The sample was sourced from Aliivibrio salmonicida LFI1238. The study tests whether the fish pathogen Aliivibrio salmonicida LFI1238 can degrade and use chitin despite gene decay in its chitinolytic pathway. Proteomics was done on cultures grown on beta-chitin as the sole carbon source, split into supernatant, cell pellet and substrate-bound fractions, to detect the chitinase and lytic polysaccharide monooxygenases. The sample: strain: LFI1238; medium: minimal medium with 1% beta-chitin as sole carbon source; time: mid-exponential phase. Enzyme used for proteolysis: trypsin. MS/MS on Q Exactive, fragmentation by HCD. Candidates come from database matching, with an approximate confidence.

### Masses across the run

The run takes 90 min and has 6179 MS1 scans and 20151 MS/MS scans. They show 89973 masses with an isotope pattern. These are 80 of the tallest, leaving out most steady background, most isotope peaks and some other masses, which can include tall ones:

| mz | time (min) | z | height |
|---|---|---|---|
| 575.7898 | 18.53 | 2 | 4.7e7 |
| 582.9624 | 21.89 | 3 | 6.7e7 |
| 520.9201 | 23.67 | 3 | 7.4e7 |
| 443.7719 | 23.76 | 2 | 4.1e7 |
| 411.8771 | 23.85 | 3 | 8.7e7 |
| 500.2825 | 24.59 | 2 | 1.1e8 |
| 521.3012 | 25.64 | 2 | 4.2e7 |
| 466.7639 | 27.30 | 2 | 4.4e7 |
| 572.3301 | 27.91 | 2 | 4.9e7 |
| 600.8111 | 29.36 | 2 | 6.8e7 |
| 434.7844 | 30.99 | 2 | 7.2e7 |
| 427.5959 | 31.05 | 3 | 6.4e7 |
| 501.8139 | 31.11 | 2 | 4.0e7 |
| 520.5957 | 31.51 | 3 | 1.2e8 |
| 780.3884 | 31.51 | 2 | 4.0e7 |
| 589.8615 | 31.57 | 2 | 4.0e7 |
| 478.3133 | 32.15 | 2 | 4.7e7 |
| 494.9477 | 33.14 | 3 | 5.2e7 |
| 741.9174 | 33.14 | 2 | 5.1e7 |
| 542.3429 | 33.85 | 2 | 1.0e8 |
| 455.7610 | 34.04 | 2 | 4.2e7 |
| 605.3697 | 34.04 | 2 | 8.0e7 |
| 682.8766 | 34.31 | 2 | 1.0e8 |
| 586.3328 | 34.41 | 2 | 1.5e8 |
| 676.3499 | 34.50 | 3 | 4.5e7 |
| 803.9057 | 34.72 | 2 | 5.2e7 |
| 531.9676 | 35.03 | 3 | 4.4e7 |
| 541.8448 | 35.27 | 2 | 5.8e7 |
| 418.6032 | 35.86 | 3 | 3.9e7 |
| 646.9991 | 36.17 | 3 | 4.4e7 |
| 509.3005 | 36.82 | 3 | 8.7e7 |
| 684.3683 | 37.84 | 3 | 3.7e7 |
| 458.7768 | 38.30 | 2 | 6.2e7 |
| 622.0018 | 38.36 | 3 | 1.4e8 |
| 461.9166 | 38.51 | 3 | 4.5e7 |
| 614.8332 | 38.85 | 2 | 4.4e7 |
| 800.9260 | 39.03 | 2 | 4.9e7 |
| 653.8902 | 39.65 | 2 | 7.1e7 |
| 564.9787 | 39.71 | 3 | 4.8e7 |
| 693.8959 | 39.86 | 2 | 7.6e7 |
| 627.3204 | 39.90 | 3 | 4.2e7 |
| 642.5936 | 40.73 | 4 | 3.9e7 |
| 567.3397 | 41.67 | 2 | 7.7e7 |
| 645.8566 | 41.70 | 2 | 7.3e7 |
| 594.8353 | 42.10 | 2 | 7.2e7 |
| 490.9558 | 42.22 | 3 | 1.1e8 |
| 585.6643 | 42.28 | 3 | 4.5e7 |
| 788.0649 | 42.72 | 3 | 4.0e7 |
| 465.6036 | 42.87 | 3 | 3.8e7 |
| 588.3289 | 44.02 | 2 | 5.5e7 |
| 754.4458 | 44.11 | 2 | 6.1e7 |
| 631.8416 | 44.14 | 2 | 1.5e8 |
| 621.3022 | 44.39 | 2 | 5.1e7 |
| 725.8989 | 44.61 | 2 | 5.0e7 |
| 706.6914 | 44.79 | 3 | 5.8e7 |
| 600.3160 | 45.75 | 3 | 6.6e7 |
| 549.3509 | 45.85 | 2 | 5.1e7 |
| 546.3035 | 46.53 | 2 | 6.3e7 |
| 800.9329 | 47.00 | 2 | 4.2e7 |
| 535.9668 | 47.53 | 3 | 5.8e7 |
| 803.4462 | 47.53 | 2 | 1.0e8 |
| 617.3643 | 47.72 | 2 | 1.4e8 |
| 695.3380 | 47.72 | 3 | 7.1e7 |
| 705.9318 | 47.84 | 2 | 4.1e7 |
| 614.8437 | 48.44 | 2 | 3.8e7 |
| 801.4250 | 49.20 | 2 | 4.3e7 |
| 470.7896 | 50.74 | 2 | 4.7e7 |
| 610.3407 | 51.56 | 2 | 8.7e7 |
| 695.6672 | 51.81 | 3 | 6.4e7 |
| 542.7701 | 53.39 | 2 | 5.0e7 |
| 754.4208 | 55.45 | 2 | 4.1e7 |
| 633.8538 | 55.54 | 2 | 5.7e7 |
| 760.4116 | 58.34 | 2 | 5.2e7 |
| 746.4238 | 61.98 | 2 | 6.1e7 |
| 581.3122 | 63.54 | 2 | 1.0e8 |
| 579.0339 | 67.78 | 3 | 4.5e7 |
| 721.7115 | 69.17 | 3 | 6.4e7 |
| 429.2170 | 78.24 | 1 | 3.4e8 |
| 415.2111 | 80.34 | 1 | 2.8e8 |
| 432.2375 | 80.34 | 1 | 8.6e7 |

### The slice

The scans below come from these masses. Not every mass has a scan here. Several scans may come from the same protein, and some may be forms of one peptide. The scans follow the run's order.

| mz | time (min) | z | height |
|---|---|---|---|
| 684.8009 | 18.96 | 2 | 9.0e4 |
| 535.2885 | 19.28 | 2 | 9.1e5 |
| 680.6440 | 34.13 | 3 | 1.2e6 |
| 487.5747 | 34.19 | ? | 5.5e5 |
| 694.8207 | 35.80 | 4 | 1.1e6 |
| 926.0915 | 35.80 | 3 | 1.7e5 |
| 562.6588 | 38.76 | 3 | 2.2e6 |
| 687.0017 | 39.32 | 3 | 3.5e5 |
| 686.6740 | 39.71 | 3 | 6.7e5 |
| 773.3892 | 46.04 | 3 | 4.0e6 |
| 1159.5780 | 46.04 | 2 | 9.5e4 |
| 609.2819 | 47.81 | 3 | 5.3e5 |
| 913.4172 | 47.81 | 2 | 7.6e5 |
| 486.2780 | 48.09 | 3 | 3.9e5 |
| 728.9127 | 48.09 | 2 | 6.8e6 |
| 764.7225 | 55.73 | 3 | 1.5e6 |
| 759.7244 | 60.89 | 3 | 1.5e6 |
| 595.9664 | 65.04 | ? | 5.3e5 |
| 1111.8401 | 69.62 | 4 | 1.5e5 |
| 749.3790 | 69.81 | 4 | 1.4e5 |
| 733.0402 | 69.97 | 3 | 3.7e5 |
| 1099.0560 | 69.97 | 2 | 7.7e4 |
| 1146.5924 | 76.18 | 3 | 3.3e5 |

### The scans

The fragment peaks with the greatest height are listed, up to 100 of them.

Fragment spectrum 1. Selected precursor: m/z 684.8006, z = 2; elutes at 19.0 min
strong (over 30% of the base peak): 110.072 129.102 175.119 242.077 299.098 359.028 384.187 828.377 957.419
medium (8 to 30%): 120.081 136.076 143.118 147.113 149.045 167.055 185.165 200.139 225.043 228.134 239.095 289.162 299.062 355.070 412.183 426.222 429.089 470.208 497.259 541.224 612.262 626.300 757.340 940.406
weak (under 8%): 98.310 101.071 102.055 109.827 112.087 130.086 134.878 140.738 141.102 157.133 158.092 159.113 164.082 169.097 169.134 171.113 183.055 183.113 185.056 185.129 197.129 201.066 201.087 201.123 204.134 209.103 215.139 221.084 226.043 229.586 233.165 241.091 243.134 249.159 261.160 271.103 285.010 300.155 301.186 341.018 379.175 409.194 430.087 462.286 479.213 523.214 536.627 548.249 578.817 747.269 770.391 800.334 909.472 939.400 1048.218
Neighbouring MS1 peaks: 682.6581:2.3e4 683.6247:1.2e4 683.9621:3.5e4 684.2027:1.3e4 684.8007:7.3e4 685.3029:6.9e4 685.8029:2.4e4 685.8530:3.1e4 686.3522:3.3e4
Sequence: SN[Ammonia-loss]GGIEAMEAHNR 0.70
From: Phosphoserine aminotransferase (serC, B6EHR4), if the peptide is right
Fragment ions: 175.119 -> y1 | 289.162 -> y2 | 426.222 -> y3 | 497.259 -> y4 | 626.300 -> y5 | 757.340 -> y6 | 379.175 -> y6++ | 828.377 -> y7 | 957.419 -> y8 | 479.213 -> y8++ | 185.056 -> b2 | 242.077 -> b3 | 299.098 -> b4 | 412.183 -> b5 | 541.224 -> b6 | 612.262 -> b7 | 158.092 -> y1-NH3 | 409.194 -> y3-NH3 | 470.208 -> y8-H2O++ | 523.214 -> b6-H2O | 271.103 -> a4 | 384.187 -> a5 | 143.118 -> int GI-CO | 171.113 -> int GI | 201.087 -> int EA | 209.103 -> int AH | 215.139 -> int IE-CO | 228.134 -> int GGI | 243.134 -> int IE | 300.155 -> int GIE | 102.055 -> imm. E | 110.072 -> imm. H | 112.087 -> imm. R-NH3

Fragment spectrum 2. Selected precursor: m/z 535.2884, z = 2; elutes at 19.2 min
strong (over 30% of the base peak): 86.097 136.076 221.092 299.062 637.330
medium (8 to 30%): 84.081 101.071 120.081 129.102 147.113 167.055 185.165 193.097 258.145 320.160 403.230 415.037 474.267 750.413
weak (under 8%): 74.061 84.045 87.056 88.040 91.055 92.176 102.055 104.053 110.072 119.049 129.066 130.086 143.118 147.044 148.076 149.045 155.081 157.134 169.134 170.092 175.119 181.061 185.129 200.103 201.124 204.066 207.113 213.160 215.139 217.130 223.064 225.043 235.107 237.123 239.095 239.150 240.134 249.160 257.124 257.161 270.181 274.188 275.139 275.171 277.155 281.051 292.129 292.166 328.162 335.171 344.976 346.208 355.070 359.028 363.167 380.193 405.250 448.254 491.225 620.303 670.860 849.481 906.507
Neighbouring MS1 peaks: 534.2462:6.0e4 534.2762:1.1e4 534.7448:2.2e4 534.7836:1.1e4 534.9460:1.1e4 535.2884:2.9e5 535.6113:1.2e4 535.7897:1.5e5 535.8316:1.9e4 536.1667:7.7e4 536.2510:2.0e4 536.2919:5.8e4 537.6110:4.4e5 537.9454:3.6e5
Sequence: YGVIYAGAQK 0.99
From: Phosphoserine aminotransferase (serC, B6EHR4)
Fragment ions: 147.113 -> y1 | 275.171 -> y2 | 346.208 -> y3 | 403.230 -> y4 | 474.267 -> y5 | 637.330 -> y6 | 750.413 -> y7 | 849.481 -> y8 | 906.507 -> y9 | 221.092 -> b2 | 320.160 -> b3 | 129.102 -> y1-H2O | 130.086 -> y1-NH3 | 257.161 -> y2-H2O | 258.145 -> y2-NH3 | 620.303 -> y6-NH3 | 193.097 -> a2 | 292.166 -> a3 | 129.066 -> int AG | 185.165 -> int VI-CO | 200.103 -> int AQ | 207.113 -> int YA-CO | 213.160 -> int VI | 235.107 -> int YA | 249.160 -> int IY-CO | 257.124 -> int GAQ | 270.181 -> int GVI | 277.155 -> int IY | 292.129 -> int YAG | 328.162 -> int AGAQ | 363.167 -> int YAGA | 84.045 -> imm. Q-NH3 | 84.081 -> imm. K-NH3 | 86.097 -> imm. L/I | 101.071 -> imm. Q | 136.076 -> imm. Y

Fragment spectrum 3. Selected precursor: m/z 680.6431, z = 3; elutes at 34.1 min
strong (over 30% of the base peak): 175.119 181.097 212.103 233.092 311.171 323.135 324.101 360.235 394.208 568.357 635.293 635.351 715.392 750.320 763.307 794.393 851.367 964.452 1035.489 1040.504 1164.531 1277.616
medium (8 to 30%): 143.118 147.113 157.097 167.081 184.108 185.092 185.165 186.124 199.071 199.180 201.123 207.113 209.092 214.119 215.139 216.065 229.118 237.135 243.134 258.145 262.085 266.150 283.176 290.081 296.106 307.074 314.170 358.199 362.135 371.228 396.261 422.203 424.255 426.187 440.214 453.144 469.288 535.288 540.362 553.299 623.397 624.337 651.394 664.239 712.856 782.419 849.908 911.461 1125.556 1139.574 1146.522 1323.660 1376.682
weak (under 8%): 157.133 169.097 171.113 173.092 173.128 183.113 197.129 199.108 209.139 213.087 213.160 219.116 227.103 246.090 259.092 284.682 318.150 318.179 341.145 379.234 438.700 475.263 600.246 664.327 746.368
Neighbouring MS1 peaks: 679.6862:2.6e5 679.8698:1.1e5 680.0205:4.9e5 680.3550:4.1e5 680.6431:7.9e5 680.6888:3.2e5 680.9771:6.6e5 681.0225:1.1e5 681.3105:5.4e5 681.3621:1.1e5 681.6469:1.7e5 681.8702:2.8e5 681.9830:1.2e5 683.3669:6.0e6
Sequence: YC[Carbamidomethyl]EPNVIEAITDC[Carbamidomethyl]DGKR 0.99
From: Phosphoserine aminotransferase (serC, B6EHR4)
Fragment ions: 175.119 -> y1 | 360.235 -> y3 | 475.263 -> y4 | 635.293 -> y5 | 318.150 -> y5++ | 750.320 -> y6 | 851.367 -> y7 | 426.187 -> y7++ | 964.452 -> y8 | 1035.489 -> y9 | 1164.531 -> y10 | 1277.616 -> y11 | 1376.682 -> y12 | 794.393 -> y14++ | 324.101 -> b2 | 453.144 -> b3 | 664.239 -> b5 | 763.307 -> b6 | 1146.522 -> y10-H2O | 849.908 -> y15-H2O++ | 296.106 -> a2 | 311.171 -> int PNV | 314.170 -> int IEA | 323.135 -> int EPN-H2O | 341.145 -> int EPN | 424.255 -> int PNVI | 440.214 -> int EPNV | 553.299 -> int PNVIE | 624.337 -> int PNVIEA
Probably mixed in: RGIAAVM[Oxidation]PSVEEFPYTVR/3 at m/z 680.02, with 469.288 -> b5 | 568.357 -> b6 | 635.351 -> y5 | 715.392 -> b7 | 782.419 -> y6 | 911.461 -> y7 | 1040.504 -> y8 | 1139.574 -> y9 | 1323.660 -> y11

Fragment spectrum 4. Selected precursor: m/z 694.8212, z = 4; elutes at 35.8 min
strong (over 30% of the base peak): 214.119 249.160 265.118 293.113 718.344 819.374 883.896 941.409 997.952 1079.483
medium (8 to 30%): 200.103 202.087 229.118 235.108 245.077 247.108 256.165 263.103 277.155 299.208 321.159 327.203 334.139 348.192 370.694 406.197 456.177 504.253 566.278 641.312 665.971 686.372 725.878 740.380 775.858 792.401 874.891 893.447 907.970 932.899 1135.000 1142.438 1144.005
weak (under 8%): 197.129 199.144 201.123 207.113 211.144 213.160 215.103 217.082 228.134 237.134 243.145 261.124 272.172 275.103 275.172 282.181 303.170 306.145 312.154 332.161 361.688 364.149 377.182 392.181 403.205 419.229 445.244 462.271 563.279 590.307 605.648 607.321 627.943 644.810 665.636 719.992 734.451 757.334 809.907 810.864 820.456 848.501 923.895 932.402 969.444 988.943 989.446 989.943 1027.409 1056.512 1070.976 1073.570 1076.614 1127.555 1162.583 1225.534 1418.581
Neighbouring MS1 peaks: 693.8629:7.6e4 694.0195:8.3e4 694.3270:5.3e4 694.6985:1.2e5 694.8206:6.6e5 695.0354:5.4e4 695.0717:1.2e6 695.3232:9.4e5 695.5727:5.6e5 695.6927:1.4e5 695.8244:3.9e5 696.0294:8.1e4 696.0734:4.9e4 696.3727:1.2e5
Sequence: AAALYEYIDESDFYRNDVHTNNR 0.99
From: Phosphoserine aminotransferase (serC, B6EHR4)
Fragment ions: 403.205 -> y3 | 504.253 -> y4 | 641.312 -> y5 | 321.159 -> y5++ | 740.380 -> y6 | 370.694 -> y6++ | 969.444 -> y8 | 563.279 -> y9++ | 644.810 -> y10++ | 718.344 -> y11++ | 775.858 -> y12++ | 819.374 -> y13++ | 883.896 -> y14++ | 941.409 -> y15++ | 627.943 -> y15+++ | 997.952 -> y16++ | 665.636 -> y16+++ | 1079.483 -> y17++ | 719.992 -> y17+++ | 1144.005 -> y18++ | 1225.534 -> y19++ | 214.119 -> b3 | 327.203 -> b4 | 312.154 -> y5-H2O++ | 361.688 -> y6-H2O++ | 810.864 -> y13-NH3++ | 874.891 -> y14-H2O++ | 932.402 -> y15-H2O++ | 932.899 -> y15-NH3++ | 988.943 -> y16-H2O++ | 989.446 -> y16-NH3++ | 1070.976 -> y17-NH3++ | 1135.000 -> y18-H2O++ | 299.208 -> a4 | 201.123 -> int ID-CO | 215.103 -> int DV | 217.082 -> int ES | 229.118 -> int ID | 235.108 -> int DF-CO | 237.134 -> int VH | 245.077 -> int DE | 249.160 -> int LY-CO | 256.165 -> int AAL | 263.103 -> int DF | 265.118 -> int YE-CO | 275.103 -> int YE-H2O | 277.155 -> int LY | 293.113 -> int YE | 348.192 -> int ALY | 392.181 -> int YID | 406.197 -> int LYE | 419.229 -> int AALY | 456.177 -> int YEY | 665.971 -> y16+++ 13C | 989.943 -> y16-NH3++ 13C

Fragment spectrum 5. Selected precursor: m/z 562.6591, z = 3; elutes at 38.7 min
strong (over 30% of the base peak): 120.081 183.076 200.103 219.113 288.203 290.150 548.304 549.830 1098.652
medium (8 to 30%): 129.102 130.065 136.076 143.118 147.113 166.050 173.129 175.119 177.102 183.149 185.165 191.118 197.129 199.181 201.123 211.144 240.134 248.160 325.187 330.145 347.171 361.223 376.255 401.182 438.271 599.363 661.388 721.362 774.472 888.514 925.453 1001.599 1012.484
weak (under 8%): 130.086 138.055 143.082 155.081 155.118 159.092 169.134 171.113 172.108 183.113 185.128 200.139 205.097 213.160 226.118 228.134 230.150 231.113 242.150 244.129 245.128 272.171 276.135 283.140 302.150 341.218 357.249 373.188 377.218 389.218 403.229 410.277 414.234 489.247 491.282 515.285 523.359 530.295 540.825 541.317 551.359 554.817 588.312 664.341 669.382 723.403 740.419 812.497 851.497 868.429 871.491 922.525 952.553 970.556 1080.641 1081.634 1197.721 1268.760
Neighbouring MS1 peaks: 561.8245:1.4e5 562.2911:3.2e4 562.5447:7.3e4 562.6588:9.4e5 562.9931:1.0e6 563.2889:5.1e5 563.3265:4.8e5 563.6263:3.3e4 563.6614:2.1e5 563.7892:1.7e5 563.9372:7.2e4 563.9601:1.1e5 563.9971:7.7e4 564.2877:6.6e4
Sequence: AQFAAVPLNLLGDKTK 0.99
From: Phosphoserine aminotransferase (serC, B6EHR4)
Fragment ions: 147.113 -> y1 | 248.160 -> y2 | 376.255 -> y3 | 491.282 -> y4 | 548.304 -> y5 | 661.388 -> y6 | 774.472 -> y7 | 888.514 -> y8 | 1001.599 -> y9 | 1098.652 -> y10 | 549.830 -> y10++ | 1197.721 -> y11 | 599.363 -> y11++ | 1268.760 -> y12 | 200.103 -> b2 | 347.171 -> b3 | 489.247 -> b5 | 588.312 -> b6 | 129.102 -> y1-H2O | 130.086 -> y1-NH3 | 230.150 -> y2-H2O | 530.295 -> y5-H2O | 871.491 -> y8-NH3 | 1080.641 -> y10-H2O | 1081.634 -> y10-NH3 | 540.825 -> y10-H2O++ | 541.317 -> y10-NH3++ | 183.076 -> b2-NH3 | 330.145 -> b3-NH3 | 401.182 -> b4-NH3 | 172.108 -> a2 | 143.082 -> int AA | 143.118 -> int AV-CO | 169.134 -> int VP-CO | 171.113 -> int AV | 183.149 -> int PL-CO | 191.118 -> int FA-CO | 197.129 -> int VP | 200.139 -> int LN-CO | 211.144 -> int PL | 219.113 -> int FA | 228.134 -> int LN | 242.150 -> int AAV | 244.129 -> int DK | 276.135 -> int QF | 290.150 -> int FAA | 325.187 -> int PLN | 341.218 -> int LNL | 389.218 -> int FAAV | 414.234 -> int LGDK | 438.271 -> int PLNL | 551.359 -> int PLNLL | 120.081 -> imm. F

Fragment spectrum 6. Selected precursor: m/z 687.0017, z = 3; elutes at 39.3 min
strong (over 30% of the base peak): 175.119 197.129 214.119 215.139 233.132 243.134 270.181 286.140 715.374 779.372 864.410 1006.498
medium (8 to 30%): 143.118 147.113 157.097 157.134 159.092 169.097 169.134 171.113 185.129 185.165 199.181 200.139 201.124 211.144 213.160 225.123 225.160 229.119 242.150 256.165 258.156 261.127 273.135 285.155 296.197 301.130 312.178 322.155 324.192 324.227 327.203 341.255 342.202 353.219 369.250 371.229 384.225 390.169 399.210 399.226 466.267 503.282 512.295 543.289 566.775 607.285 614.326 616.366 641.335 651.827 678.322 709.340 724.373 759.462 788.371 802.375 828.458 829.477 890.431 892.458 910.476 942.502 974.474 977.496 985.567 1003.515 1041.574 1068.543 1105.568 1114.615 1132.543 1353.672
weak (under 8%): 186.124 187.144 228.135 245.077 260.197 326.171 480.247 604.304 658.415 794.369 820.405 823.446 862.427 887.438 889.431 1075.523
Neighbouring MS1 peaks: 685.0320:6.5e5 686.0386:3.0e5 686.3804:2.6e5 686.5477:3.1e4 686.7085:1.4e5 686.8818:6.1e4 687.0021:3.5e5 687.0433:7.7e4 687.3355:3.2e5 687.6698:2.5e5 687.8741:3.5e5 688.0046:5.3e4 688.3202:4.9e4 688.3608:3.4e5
Sequence: ELVNWN[Deamidated]GLGTSVM[Oxidation]EISHR 0.99
From: Phosphoserine aminotransferase (serC, B6EHR4)
Fragment ions: 175.119 -> y1 | 312.178 -> y2 | 399.210 -> y3 | 512.295 -> y4 | 641.335 -> y5 | 788.371 -> y6 | 887.438 -> y7 | 974.474 -> y8 | 1075.523 -> y9 | 1132.543 -> y10 | 566.775 -> y10++ | 651.827 -> y12++ | 709.340 -> y13++ | 802.375 -> y14++ | 243.134 -> b2 | 342.202 -> b3 | 724.373 -> y6-CH4SO | 823.446 -> y7-CH4SO | 910.476 -> y8-CH4SO | 1068.543 -> y10-CH4SO | 1353.672 -> y13-CH4SO | 225.123 -> b2-H2O | 324.192 -> b3-H2O | 215.139 -> a2 | 228.135 -> int GLG | 286.140 -> int N[Deamidated]GL | 327.203 -> int LVN | 390.169 -> int M[Oxidation]EI | 159.092 -> imm. W

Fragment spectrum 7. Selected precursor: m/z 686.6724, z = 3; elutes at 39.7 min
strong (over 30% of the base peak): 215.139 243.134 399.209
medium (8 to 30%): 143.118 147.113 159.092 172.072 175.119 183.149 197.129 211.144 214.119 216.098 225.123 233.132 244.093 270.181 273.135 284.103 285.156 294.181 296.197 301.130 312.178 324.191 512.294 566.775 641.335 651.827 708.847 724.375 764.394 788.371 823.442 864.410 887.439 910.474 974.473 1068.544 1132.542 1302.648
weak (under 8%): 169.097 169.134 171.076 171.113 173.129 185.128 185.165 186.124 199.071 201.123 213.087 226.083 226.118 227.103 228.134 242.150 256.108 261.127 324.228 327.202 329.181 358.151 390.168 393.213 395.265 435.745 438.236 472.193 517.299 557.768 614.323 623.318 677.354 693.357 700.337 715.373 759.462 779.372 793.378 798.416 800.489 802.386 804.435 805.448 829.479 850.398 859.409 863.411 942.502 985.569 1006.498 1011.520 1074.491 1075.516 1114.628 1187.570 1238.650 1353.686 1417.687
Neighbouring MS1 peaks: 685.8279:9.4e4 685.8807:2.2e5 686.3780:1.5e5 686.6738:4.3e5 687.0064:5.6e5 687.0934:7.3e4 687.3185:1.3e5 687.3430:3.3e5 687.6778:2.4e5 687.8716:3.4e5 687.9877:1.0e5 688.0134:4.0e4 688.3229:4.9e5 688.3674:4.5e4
Against scan 6, this peptide measures about 0.99 Da lighter. Shared peaks include that scan's y5, y6, y7, y8, y9, y10, y10++ and y12++. Shifted by that mass, divided by the ion's charge: scan 6's y13++ to 708.847.
Sequence: ELVNWNGLGTSVM[Oxidation]EISHR 0.99
From: Phosphoserine aminotransferase (serC, B6EHR4)
Fragment ions: 175.119 -> y1 | 312.178 -> y2 | 399.209 -> y3 | 512.294 -> y4 | 641.335 -> y5 | 788.371 -> y6 | 887.439 -> y7 | 974.473 -> y8 | 1075.516 -> y9 | 1132.542 -> y10 | 566.775 -> y10++ | 623.318 -> y11++ | 1302.648 -> y12 | 651.827 -> y12++ | 708.847 -> y13++ | 243.134 -> b2 | 1417.687 -> b13 | 724.375 -> y6-CH4SO | 823.442 -> y7-CH4SO | 910.474 -> y8-CH4SO | 1011.520 -> y9-CH4SO | 1068.544 -> y10-CH4SO | 557.768 -> y10-H2O++ | 1238.650 -> y12-CH4SO | 700.337 -> y13-NH3++ | 793.378 -> y14-NH3++ | 850.398 -> y15-NH3++ | 225.123 -> b2-H2O | 324.191 -> b3-H2O | 438.236 -> b4-H2O | 1353.686 -> b13-CH4SO | 215.139 -> a2 | 143.118 -> int GL-CO | 171.113 -> int GL | 172.072 -> int NG | 173.129 -> int IS-CO | 186.124 -> int VN-CO | 201.123 -> int IS | 214.119 -> int VN | 228.134 -> int GLG | 273.135 -> int NW-CO | 285.156 -> int NGL | 301.130 -> int NW | 327.202 -> int LVN | 329.181 -> int GLGT | 358.151 -> int WNG | 390.168 -> int M[Oxidation]EI | 472.193 -> int NWNG | 159.092 -> imm. W

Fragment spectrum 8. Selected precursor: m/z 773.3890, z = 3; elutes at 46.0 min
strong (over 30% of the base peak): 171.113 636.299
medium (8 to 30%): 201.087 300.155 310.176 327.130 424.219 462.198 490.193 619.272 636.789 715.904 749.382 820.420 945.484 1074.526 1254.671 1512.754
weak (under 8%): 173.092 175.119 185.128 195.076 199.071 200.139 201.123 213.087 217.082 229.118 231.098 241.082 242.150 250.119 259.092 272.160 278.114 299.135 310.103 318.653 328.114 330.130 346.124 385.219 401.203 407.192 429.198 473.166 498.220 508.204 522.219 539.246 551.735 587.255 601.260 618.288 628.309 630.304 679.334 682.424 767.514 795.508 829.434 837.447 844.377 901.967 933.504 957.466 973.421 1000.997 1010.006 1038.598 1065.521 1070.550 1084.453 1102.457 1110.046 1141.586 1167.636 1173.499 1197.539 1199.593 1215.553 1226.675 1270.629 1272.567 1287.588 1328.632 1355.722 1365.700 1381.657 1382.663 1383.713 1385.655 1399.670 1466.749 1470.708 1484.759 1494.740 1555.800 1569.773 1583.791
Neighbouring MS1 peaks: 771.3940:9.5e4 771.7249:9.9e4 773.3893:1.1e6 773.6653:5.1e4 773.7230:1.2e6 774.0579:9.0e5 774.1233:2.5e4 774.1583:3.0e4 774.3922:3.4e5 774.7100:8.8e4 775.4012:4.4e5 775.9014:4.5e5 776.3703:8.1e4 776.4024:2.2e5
Sequence: VAEESEQDLRDLLAIPDNYK 0.99
From: Phosphoserine aminotransferase (serC, B6EHR4)
Fragment ions: 310.176 -> y2 | 424.219 -> y3 | 539.246 -> y4 | 636.299 -> y5 | 318.653 -> y5++ | 749.382 -> y6 | 820.420 -> y7 | 933.504 -> y8 | 715.904 -> y12++ | 837.447 -> y14++ | 901.967 -> y15++ | 945.484 -> y16++ | 1010.006 -> y17++ | 1074.526 -> y18++ | 1110.046 -> y19++ | 171.113 -> b2 | 300.155 -> b3 | 429.198 -> b4 | 1272.567 -> b11 | 636.789 -> b11++ | 1385.655 -> b12 | 1569.773 -> b14 | 407.192 -> y3-NH3 | 522.219 -> y4-NH3 | 618.288 -> y5-H2O | 619.272 -> y5-NH3 | 1000.997 -> y17-H2O++ | 1065.521 -> y18-H2O++ | 498.220 -> b5-H2O | 272.160 -> a3 | 401.203 -> a4 | 173.092 -> int AE-CO | 185.128 -> int LA | 199.071 -> int ES-H2O | 201.087 -> int AE | 201.123 -> int DL-CO | 213.087 -> int PD | 217.082 -> int ES | 229.118 -> int DL | 231.098 -> int EE-CO | 241.082 -> int EE-H2O | 250.119 -> int NY-CO | 259.092 -> int EE | 278.114 -> int NY | 327.130 -> int PDN | 328.114 -> int EES-H2O | 330.130 -> int AEE | 346.124 -> int EES | 385.219 -> int DLR | 490.193 -> int PDNY

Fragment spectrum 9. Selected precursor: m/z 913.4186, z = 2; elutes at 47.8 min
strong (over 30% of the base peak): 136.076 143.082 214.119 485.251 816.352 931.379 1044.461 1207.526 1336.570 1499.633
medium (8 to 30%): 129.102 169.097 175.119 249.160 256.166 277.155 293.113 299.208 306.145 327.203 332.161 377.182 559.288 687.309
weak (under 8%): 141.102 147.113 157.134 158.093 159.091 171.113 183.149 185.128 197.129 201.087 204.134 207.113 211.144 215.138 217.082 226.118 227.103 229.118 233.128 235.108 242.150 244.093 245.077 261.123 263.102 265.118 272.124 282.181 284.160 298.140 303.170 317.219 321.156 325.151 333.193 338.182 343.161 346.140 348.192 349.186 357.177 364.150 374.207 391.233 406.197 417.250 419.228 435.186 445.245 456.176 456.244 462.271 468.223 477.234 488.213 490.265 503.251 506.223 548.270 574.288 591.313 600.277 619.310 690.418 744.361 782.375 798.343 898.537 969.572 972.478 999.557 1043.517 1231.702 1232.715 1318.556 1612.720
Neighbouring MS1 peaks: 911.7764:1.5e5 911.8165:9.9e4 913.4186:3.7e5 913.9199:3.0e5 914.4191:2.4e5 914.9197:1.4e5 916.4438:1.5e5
Sequence: AAALYEYIDESDFYR 0.99
From: Phosphoserine aminotransferase (serC, B6EHR4)
Fragment ions: 175.119 -> y1 | 338.182 -> y2 | 485.251 -> y3 | 600.277 -> y4 | 687.309 -> y5 | 816.352 -> y6 | 931.379 -> y7 | 1044.461 -> y8 | 1207.526 -> y9 | 1336.570 -> y10 | 1499.633 -> y11 | 1612.720 -> y12 | 143.082 -> b2 | 214.119 -> b3 | 327.203 -> b4 | 490.265 -> b5 | 619.310 -> b6 | 782.375 -> b7 | 158.093 -> y1-NH3 | 321.156 -> y2-NH3 | 468.223 -> y3-NH3 | 798.343 -> y6-H2O | 1318.556 -> y10-H2O | 299.208 -> a4 | 462.271 -> a5 | 591.313 -> a6 | 157.134 -> int AL-CO | 185.128 -> int AL | 217.082 -> int ES | 229.118 -> int ID | 235.108 -> int DF-CO | 245.077 -> int DE | 249.160 -> int LY-CO | 256.166 -> int AAL | 263.102 -> int DF | 265.118 -> int YE-CO | 277.155 -> int LY | 293.113 -> int YE | 348.192 -> int ALY | 406.197 -> int LYE | 419.228 -> int AALY | 456.176 -> int YEY | 477.234 -> int ALYE | 136.076 -> imm. Y

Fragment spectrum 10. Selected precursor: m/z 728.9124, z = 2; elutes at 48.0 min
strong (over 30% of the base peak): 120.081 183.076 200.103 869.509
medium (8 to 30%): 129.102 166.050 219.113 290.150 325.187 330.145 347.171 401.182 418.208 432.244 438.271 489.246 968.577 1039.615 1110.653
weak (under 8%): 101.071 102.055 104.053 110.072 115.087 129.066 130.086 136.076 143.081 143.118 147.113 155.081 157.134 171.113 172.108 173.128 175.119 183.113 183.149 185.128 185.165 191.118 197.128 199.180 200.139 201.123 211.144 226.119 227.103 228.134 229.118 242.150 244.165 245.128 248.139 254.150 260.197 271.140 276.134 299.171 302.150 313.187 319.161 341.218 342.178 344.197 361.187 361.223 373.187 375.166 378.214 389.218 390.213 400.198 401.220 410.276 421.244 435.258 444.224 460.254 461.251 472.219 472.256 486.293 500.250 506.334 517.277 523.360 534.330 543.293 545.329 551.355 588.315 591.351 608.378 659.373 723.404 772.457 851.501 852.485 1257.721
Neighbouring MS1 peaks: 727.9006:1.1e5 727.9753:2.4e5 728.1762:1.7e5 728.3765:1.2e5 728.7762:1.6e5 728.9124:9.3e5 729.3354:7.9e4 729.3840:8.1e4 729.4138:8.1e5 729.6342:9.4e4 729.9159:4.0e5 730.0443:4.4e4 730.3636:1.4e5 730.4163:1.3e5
Relative to scan 5, the neutral mass is about 229.15 Da lighter. Shared peaks include scan 5's b2, b3, b5, b6 and y1. Shifted by that mass: that scan's y5 to 319.161 (y3 here), y6 to 432.244 (y4 here), y7 to 545.329 (y5 here), y8 to 659.373 (y6 here), y9 to 772.457 (y7 here).
Sequence: AQFAAVPLNLLGDK 0.99
From: Phosphoserine aminotransferase (serC, B6EHR4)
Fragment ions: 147.113 -> y1 | 319.161 -> y3 | 432.244 -> y4 | 545.329 -> y5 | 659.373 -> y6 | 772.457 -> y7 | 869.509 -> y8 | 435.258 -> y8++ | 968.577 -> y9 | 1039.615 -> y10 | 1110.653 -> y11 | 1257.721 -> y12 | 200.103 -> b2 | 347.171 -> b3 | 418.208 -> b4 | 489.246 -> b5 | 588.315 -> b6 | 129.102 -> y1-H2O | 130.086 -> y1-NH3 | 851.501 -> y8-H2O | 852.485 -> y8-NH3 | 183.076 -> b2-NH3 | 330.145 -> b3-NH3 | 400.198 -> b4-H2O | 401.182 -> b4-NH3 | 472.219 -> b5-NH3 | 172.108 -> a2 | 390.213 -> a4 | 461.251 -> a5 | 115.087 -> int AA-CO | 143.081 -> int AA | 143.118 -> int AV-CO | 171.113 -> int AV | 183.149 -> int PL-CO | 191.118 -> int FA-CO | 197.128 -> int VP | 200.139 -> int LN-CO | 211.144 -> int PL | 219.113 -> int FA | 228.134 -> int LN | 242.150 -> int AAV | 248.139 -> int QF-CO | 276.134 -> int QF | 290.150 -> int FAA | 325.187 -> int PLN | 341.218 -> int LNL | 389.218 -> int FAAV | 438.271 -> int PLNL | 551.355 -> int PLNLL | 608.378 -> int PLNLLG | 101.071 -> imm. Q | 120.081 -> imm. F

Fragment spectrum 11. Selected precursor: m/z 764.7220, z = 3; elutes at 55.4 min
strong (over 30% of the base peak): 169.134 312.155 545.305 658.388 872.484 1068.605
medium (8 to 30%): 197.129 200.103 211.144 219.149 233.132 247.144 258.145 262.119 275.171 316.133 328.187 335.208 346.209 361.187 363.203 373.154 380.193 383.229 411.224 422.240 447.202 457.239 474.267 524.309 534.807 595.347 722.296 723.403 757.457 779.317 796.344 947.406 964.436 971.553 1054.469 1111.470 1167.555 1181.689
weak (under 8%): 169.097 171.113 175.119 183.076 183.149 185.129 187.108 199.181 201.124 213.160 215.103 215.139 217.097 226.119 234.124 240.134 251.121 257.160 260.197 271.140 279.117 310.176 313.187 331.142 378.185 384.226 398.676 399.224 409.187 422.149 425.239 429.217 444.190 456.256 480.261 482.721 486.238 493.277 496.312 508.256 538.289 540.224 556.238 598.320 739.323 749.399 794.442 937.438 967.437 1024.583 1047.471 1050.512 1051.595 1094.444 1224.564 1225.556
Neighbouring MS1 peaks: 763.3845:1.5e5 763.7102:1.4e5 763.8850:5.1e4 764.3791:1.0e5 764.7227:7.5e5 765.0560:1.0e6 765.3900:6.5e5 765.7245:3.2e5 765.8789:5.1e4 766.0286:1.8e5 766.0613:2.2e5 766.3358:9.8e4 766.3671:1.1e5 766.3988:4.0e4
Sequence: VFNFC[Carbamidomethyl]AGPAM[Oxidation]LPVDVLAQAQK 0.99
From: Phosphoserine aminotransferase (serC, B6EHR4)
Fragment ions: 275.171 -> y2 | 346.209 -> y3 | 474.267 -> y4 | 545.305 -> y5 | 658.388 -> y6 | 757.457 -> y7 | 872.484 -> y8 | 971.553 -> y9 | 1068.605 -> y10 | 534.807 -> y10++ | 1181.689 -> y11 | 247.144 -> b2 | 361.187 -> b3 | 508.256 -> b4 | 739.323 -> b6 | 796.344 -> b7 | 964.436 -> b9 | 1111.470 -> b10 | 1224.564 -> b11 | 257.160 -> y2-H2O | 258.145 -> y2-NH3 | 456.256 -> y4-H2O | 457.239 -> y4-NH3 | 722.296 -> b6-NH3 | 779.317 -> b7-NH3 | 947.406 -> b9-NH3 | 1047.471 -> b10-CH4SO | 1094.444 -> b10-NH3 | 219.149 -> a2 | 480.261 -> a4 | 169.097 -> int PA | 169.134 -> int PV-CO | 183.149 -> int LP-CO | 185.129 -> int LA | 187.108 -> int VD-CO | 197.129 -> int PV | 200.103 -> int AQ | 211.144 -> int LP | 213.160 -> int VL | 215.103 -> int VD | 226.119 -> int AGP | 234.124 -> int FN-CO | 262.119 -> int FN | 271.140 -> int AQA | 312.155 -> int PVD | 313.187 -> int LAQ | 316.133 -> int PAM[Oxidation] | 328.187 -> int DVL | 373.154 -> int GPAM[Oxidation] | 384.226 -> int LAQA | 399.224 -> int DVLA | 409.187 -> int FNF | 411.224 -> int PVDV | 422.149 -> int NFC[Carbamidomethyl] | 425.239 -> int LPVD | 429.217 -> int PAM[Oxidation]L | 524.309 -> int PVDVL | 595.347 -> int PVDVLA

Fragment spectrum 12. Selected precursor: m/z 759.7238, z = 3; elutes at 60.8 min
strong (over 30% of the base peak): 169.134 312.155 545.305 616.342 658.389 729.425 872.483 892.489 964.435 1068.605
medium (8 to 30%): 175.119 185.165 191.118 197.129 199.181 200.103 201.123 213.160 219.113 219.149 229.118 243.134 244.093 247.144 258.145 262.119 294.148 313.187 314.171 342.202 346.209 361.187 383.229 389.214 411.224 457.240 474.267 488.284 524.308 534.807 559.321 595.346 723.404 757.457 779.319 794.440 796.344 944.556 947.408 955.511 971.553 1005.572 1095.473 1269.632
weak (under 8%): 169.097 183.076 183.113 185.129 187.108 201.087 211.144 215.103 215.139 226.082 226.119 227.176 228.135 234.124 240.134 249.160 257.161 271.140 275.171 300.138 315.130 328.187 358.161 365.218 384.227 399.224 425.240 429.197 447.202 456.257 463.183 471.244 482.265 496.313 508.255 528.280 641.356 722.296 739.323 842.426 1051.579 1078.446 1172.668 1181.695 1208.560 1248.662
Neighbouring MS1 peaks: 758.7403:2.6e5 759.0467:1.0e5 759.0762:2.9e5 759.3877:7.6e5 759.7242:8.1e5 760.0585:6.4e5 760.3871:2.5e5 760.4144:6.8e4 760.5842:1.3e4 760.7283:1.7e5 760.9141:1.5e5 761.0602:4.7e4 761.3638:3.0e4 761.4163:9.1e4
Sequence: VFNFC[Carbamidomethyl]AGPAMLPVDVLAQAQK via the M+1 peak 0.99
From: Phosphoserine aminotransferase (serC, B6EHR4)
Fragment ions: 275.171 -> y2 | 346.209 -> y3 | 474.267 -> y4 | 545.305 -> y5 | 658.389 -> y6 | 757.457 -> y7 | 872.483 -> y8 | 971.553 -> y9 | 1068.605 -> y10 | 534.807 -> y10++ | 1181.695 -> y11 | 247.144 -> b2 | 361.187 -> b3 | 508.255 -> b4 | 739.323 -> b6 | 796.344 -> b7 | 964.435 -> b9 | 1095.473 -> b10 | 1208.560 -> b11 | 257.161 -> y2-H2O | 258.145 -> y2-NH3 | 456.257 -> y4-H2O | 457.240 -> y4-NH3 | 528.280 -> y5-NH3 | 641.356 -> y6-NH3 | 1051.579 -> y10-NH3 | 722.296 -> b6-NH3 | 779.319 -> b7-NH3 | 947.408 -> b9-NH3 | 1078.446 -> b10-NH3 | 219.149 -> a2 | 226.119 -> int AGP | 271.140 -> int AQA | 300.138 -> int PAM | 312.155 -> int PVD | 313.187 -> int LAQ | 314.171 -> int VDV | 328.187 -> int DVL | 384.227 -> int LAQA | 399.224 -> int DVLA | 411.224 -> int PVDV | 425.240 -> int LPVD | 524.308 -> int PVDVL | 595.346 -> int PVDVLA

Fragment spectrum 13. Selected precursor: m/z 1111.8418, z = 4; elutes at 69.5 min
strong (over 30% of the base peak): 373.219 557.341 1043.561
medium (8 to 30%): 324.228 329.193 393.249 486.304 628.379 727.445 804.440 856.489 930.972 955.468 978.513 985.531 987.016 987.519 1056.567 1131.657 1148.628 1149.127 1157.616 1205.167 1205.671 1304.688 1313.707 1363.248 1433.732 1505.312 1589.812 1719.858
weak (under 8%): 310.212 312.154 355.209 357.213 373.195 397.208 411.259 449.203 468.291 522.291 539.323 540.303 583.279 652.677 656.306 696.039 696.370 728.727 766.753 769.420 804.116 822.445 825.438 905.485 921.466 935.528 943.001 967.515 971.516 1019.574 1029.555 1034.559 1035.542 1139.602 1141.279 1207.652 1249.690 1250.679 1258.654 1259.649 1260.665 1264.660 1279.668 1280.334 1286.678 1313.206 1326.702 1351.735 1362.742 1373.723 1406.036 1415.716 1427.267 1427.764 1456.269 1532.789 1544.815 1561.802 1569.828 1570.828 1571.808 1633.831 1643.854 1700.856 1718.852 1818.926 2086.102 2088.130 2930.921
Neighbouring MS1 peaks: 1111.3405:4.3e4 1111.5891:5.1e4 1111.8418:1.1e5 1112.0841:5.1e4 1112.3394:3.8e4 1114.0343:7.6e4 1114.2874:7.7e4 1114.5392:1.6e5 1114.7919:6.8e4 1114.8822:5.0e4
Sequence: no confident match

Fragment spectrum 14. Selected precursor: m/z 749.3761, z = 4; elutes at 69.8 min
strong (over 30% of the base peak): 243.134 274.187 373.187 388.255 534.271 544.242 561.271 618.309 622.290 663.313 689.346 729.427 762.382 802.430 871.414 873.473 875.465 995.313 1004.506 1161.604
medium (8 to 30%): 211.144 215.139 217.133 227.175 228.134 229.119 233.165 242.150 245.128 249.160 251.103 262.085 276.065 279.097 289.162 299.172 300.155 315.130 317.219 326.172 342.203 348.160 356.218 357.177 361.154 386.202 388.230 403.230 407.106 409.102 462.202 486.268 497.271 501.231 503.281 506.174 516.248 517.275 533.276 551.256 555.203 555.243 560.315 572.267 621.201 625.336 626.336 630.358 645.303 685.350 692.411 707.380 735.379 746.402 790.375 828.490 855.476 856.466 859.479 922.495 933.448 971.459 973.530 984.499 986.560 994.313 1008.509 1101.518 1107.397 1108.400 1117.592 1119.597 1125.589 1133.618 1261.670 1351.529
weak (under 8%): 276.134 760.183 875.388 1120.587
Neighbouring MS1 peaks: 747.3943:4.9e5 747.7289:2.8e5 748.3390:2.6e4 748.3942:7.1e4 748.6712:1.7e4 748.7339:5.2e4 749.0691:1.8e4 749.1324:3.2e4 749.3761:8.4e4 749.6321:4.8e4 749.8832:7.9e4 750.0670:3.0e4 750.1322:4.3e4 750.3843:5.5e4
Sequence: SLM[Oxidation]NVPFQLAN[Deamidated]SDLDAQFLALADDAGLK 0.65; or SLM[Oxidation]NVPFQLANSDLDAQFLALADDAGLK via the M+1 peak 0.10; or SLM[Oxidation]NVPFQLANSDLDAQ[Deamidated]FLALADDAGLK 0.10
Either deamidation, or the instrument picked a heavier isotope.
From: Phosphoserine aminotransferase (serC, B6EHR4)
Fragment ions (top candidate): 317.219 -> y3 | 388.255 -> y4 | 503.281 -> y5 | 618.309 -> y6 | 689.346 -> y7 | 802.430 -> y8 | 873.473 -> y9 | 986.560 -> y10 | 1133.618 -> y11 | 1261.670 -> y12 | 348.160 -> b3 | 462.202 -> b4 | 561.271 -> b5 | 933.448 -> b8 | 497.271 -> b5-CH4SO | 544.242 -> b5-NH3 | 533.276 -> a5 | 242.150 -> int AGL | 300.155 -> int LAN[Deamidated] | 315.130 -> int DAQ | 357.177 -> int DAGL | 361.154 -> int M[Oxidation]NV | 373.187 -> int PFQ | 486.268 -> int PFQL

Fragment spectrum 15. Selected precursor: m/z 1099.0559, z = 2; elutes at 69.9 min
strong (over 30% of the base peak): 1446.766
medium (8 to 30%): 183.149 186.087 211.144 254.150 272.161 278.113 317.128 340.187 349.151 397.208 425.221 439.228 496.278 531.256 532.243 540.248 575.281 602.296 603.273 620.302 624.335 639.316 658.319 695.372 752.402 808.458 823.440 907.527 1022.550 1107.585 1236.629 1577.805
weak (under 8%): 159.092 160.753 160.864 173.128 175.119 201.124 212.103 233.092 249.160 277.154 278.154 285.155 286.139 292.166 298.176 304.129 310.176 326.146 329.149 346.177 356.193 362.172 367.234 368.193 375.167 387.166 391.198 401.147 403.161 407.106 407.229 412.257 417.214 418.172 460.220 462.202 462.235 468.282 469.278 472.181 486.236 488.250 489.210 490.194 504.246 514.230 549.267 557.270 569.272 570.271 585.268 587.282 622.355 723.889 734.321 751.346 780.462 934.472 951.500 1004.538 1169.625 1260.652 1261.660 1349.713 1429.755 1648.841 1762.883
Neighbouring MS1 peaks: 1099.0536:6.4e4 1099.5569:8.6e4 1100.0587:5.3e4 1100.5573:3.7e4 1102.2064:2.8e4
Sequence: ASIYNAMPLEGVQALVDFMK 0.99
From: Phosphoserine aminotransferase (serC, B6EHR4)
Fragment ions: 278.154 -> y2 | 425.221 -> y3 | 540.248 -> y4 | 639.316 -> y5 | 752.402 -> y6 | 823.440 -> y7 | 951.500 -> y8 | 1107.585 -> y10 | 1236.629 -> y11 | 1349.713 -> y12 | 1446.766 -> y13 | 723.889 -> y13++ | 1577.805 -> y14 | 1648.841 -> y15 | 1762.883 -> y16 | 272.161 -> b3 | 549.267 -> b5 | 620.302 -> b6 | 751.346 -> b7 | 934.472 -> y8-NH3 | 254.150 -> b3-H2O | 417.214 -> b4-H2O | 531.256 -> b5-H2O | 532.243 -> b5-NH3 | 602.296 -> b6-H2O | 603.273 -> b6-NH3 | 734.321 -> b7-NH3 | 173.128 -> int SI-CO | 183.149 -> int PL-CO | 186.087 -> int NA | 201.124 -> int SI | 211.144 -> int PL | 249.160 -> int IY-CO | 277.154 -> int IY | 278.113 -> int YN | 285.155 -> int GVQ | 286.139 -> int EGV | 317.128 -> int NAM | 340.187 -> int PLE | 349.151 -> int YNA | 356.193 -> int GVQA | 362.172 -> int VDF | 391.198 -> int IYN | 397.208 -> int PLEG | 412.257 -> int VQAL | 462.235 -> int IYNA | 496.278 -> int PLEGV | 624.335 -> int PLEGVQ

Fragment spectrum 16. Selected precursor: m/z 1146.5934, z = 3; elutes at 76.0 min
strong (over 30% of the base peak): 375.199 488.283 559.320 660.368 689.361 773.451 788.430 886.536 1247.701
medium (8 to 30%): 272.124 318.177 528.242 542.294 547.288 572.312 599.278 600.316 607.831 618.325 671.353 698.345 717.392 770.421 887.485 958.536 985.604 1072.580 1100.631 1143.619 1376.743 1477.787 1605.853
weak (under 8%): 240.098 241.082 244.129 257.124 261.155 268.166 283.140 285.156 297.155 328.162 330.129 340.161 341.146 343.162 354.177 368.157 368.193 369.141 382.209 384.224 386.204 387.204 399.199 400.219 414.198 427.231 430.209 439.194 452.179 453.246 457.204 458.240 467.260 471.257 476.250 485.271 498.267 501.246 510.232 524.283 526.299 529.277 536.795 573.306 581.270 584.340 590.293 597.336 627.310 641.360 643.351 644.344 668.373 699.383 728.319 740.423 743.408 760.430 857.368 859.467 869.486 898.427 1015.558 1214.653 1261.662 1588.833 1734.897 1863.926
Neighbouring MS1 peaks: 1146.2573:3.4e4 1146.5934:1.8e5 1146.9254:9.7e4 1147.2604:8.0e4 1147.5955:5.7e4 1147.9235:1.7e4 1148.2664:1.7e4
Sequence: unidentified

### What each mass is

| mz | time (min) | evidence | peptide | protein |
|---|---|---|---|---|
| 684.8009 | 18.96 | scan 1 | SN[Ammonia-loss]GGIEAMEAHNR (uncertain) | serC, if the peptide is right |
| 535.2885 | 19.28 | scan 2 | YGVIYAGAQK | serC |
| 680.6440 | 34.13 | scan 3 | YC[Carbamidomethyl]EPNVIEAITDC[Carbamidomethyl]DGKR | serC |
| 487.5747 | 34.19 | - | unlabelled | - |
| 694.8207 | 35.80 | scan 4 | AAALYEYIDESDFYRNDVHTNNR | serC |
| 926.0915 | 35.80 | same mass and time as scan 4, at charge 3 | AAALYEYIDESDFYRNDVHTNNR | serC |
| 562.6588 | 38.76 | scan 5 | AQFAAVPLNLLGDKTK | serC |
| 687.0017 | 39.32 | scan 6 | ELVNWN[Deamidated]GLGTSVM[Oxidation]EISHR | serC |
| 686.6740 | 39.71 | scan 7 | ELVNWNGLGTSVM[Oxidation]EISHR | serC |
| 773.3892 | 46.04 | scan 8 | VAEESEQDLRDLLAIPDNYK | serC |
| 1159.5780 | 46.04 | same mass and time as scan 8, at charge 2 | VAEESEQDLRDLLAIPDNYK | serC |
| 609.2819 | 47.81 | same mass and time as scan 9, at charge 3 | AAALYEYIDESDFYR | serC |
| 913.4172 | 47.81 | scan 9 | AAALYEYIDESDFYR | serC |
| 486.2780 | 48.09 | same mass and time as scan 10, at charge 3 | AQFAAVPLNLLGDK | serC |
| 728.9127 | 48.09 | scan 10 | AQFAAVPLNLLGDK | serC |
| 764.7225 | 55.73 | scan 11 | VFNFC[Carbamidomethyl]AGPAM[Oxidation]LPVDVLAQAQK | serC |
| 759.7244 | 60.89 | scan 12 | VFNFC[Carbamidomethyl]AGPAMLPVDVLAQAQK via the M+1 peak | serC |
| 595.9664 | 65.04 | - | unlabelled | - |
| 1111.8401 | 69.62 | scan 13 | unlabelled | - |
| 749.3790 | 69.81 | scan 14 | SLM[Oxidation]NVPFQLAN[Deamidated]SDLDAQFLALADDAGLK (uncertain) | serC |
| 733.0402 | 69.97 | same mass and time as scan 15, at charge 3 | ASIYNAMPLEGVQALVDFMK | serC |
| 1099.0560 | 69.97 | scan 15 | ASIYNAMPLEGVQALVDFMK | serC |
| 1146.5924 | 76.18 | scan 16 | unlabelled | - |

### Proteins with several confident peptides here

- Scans 2, 3, 4, 5, 6, 7, 8, 9, 10, 11, 12, 14 and 15: 11 peptides of Phosphoserine aminotransferase (serC, B6EHR4). These scans cover residues 4-42, 49-68, 78-93, 113-129, 187-196, 271-321 and 334-353 of its 360 residues. Scan 1 may belong here too.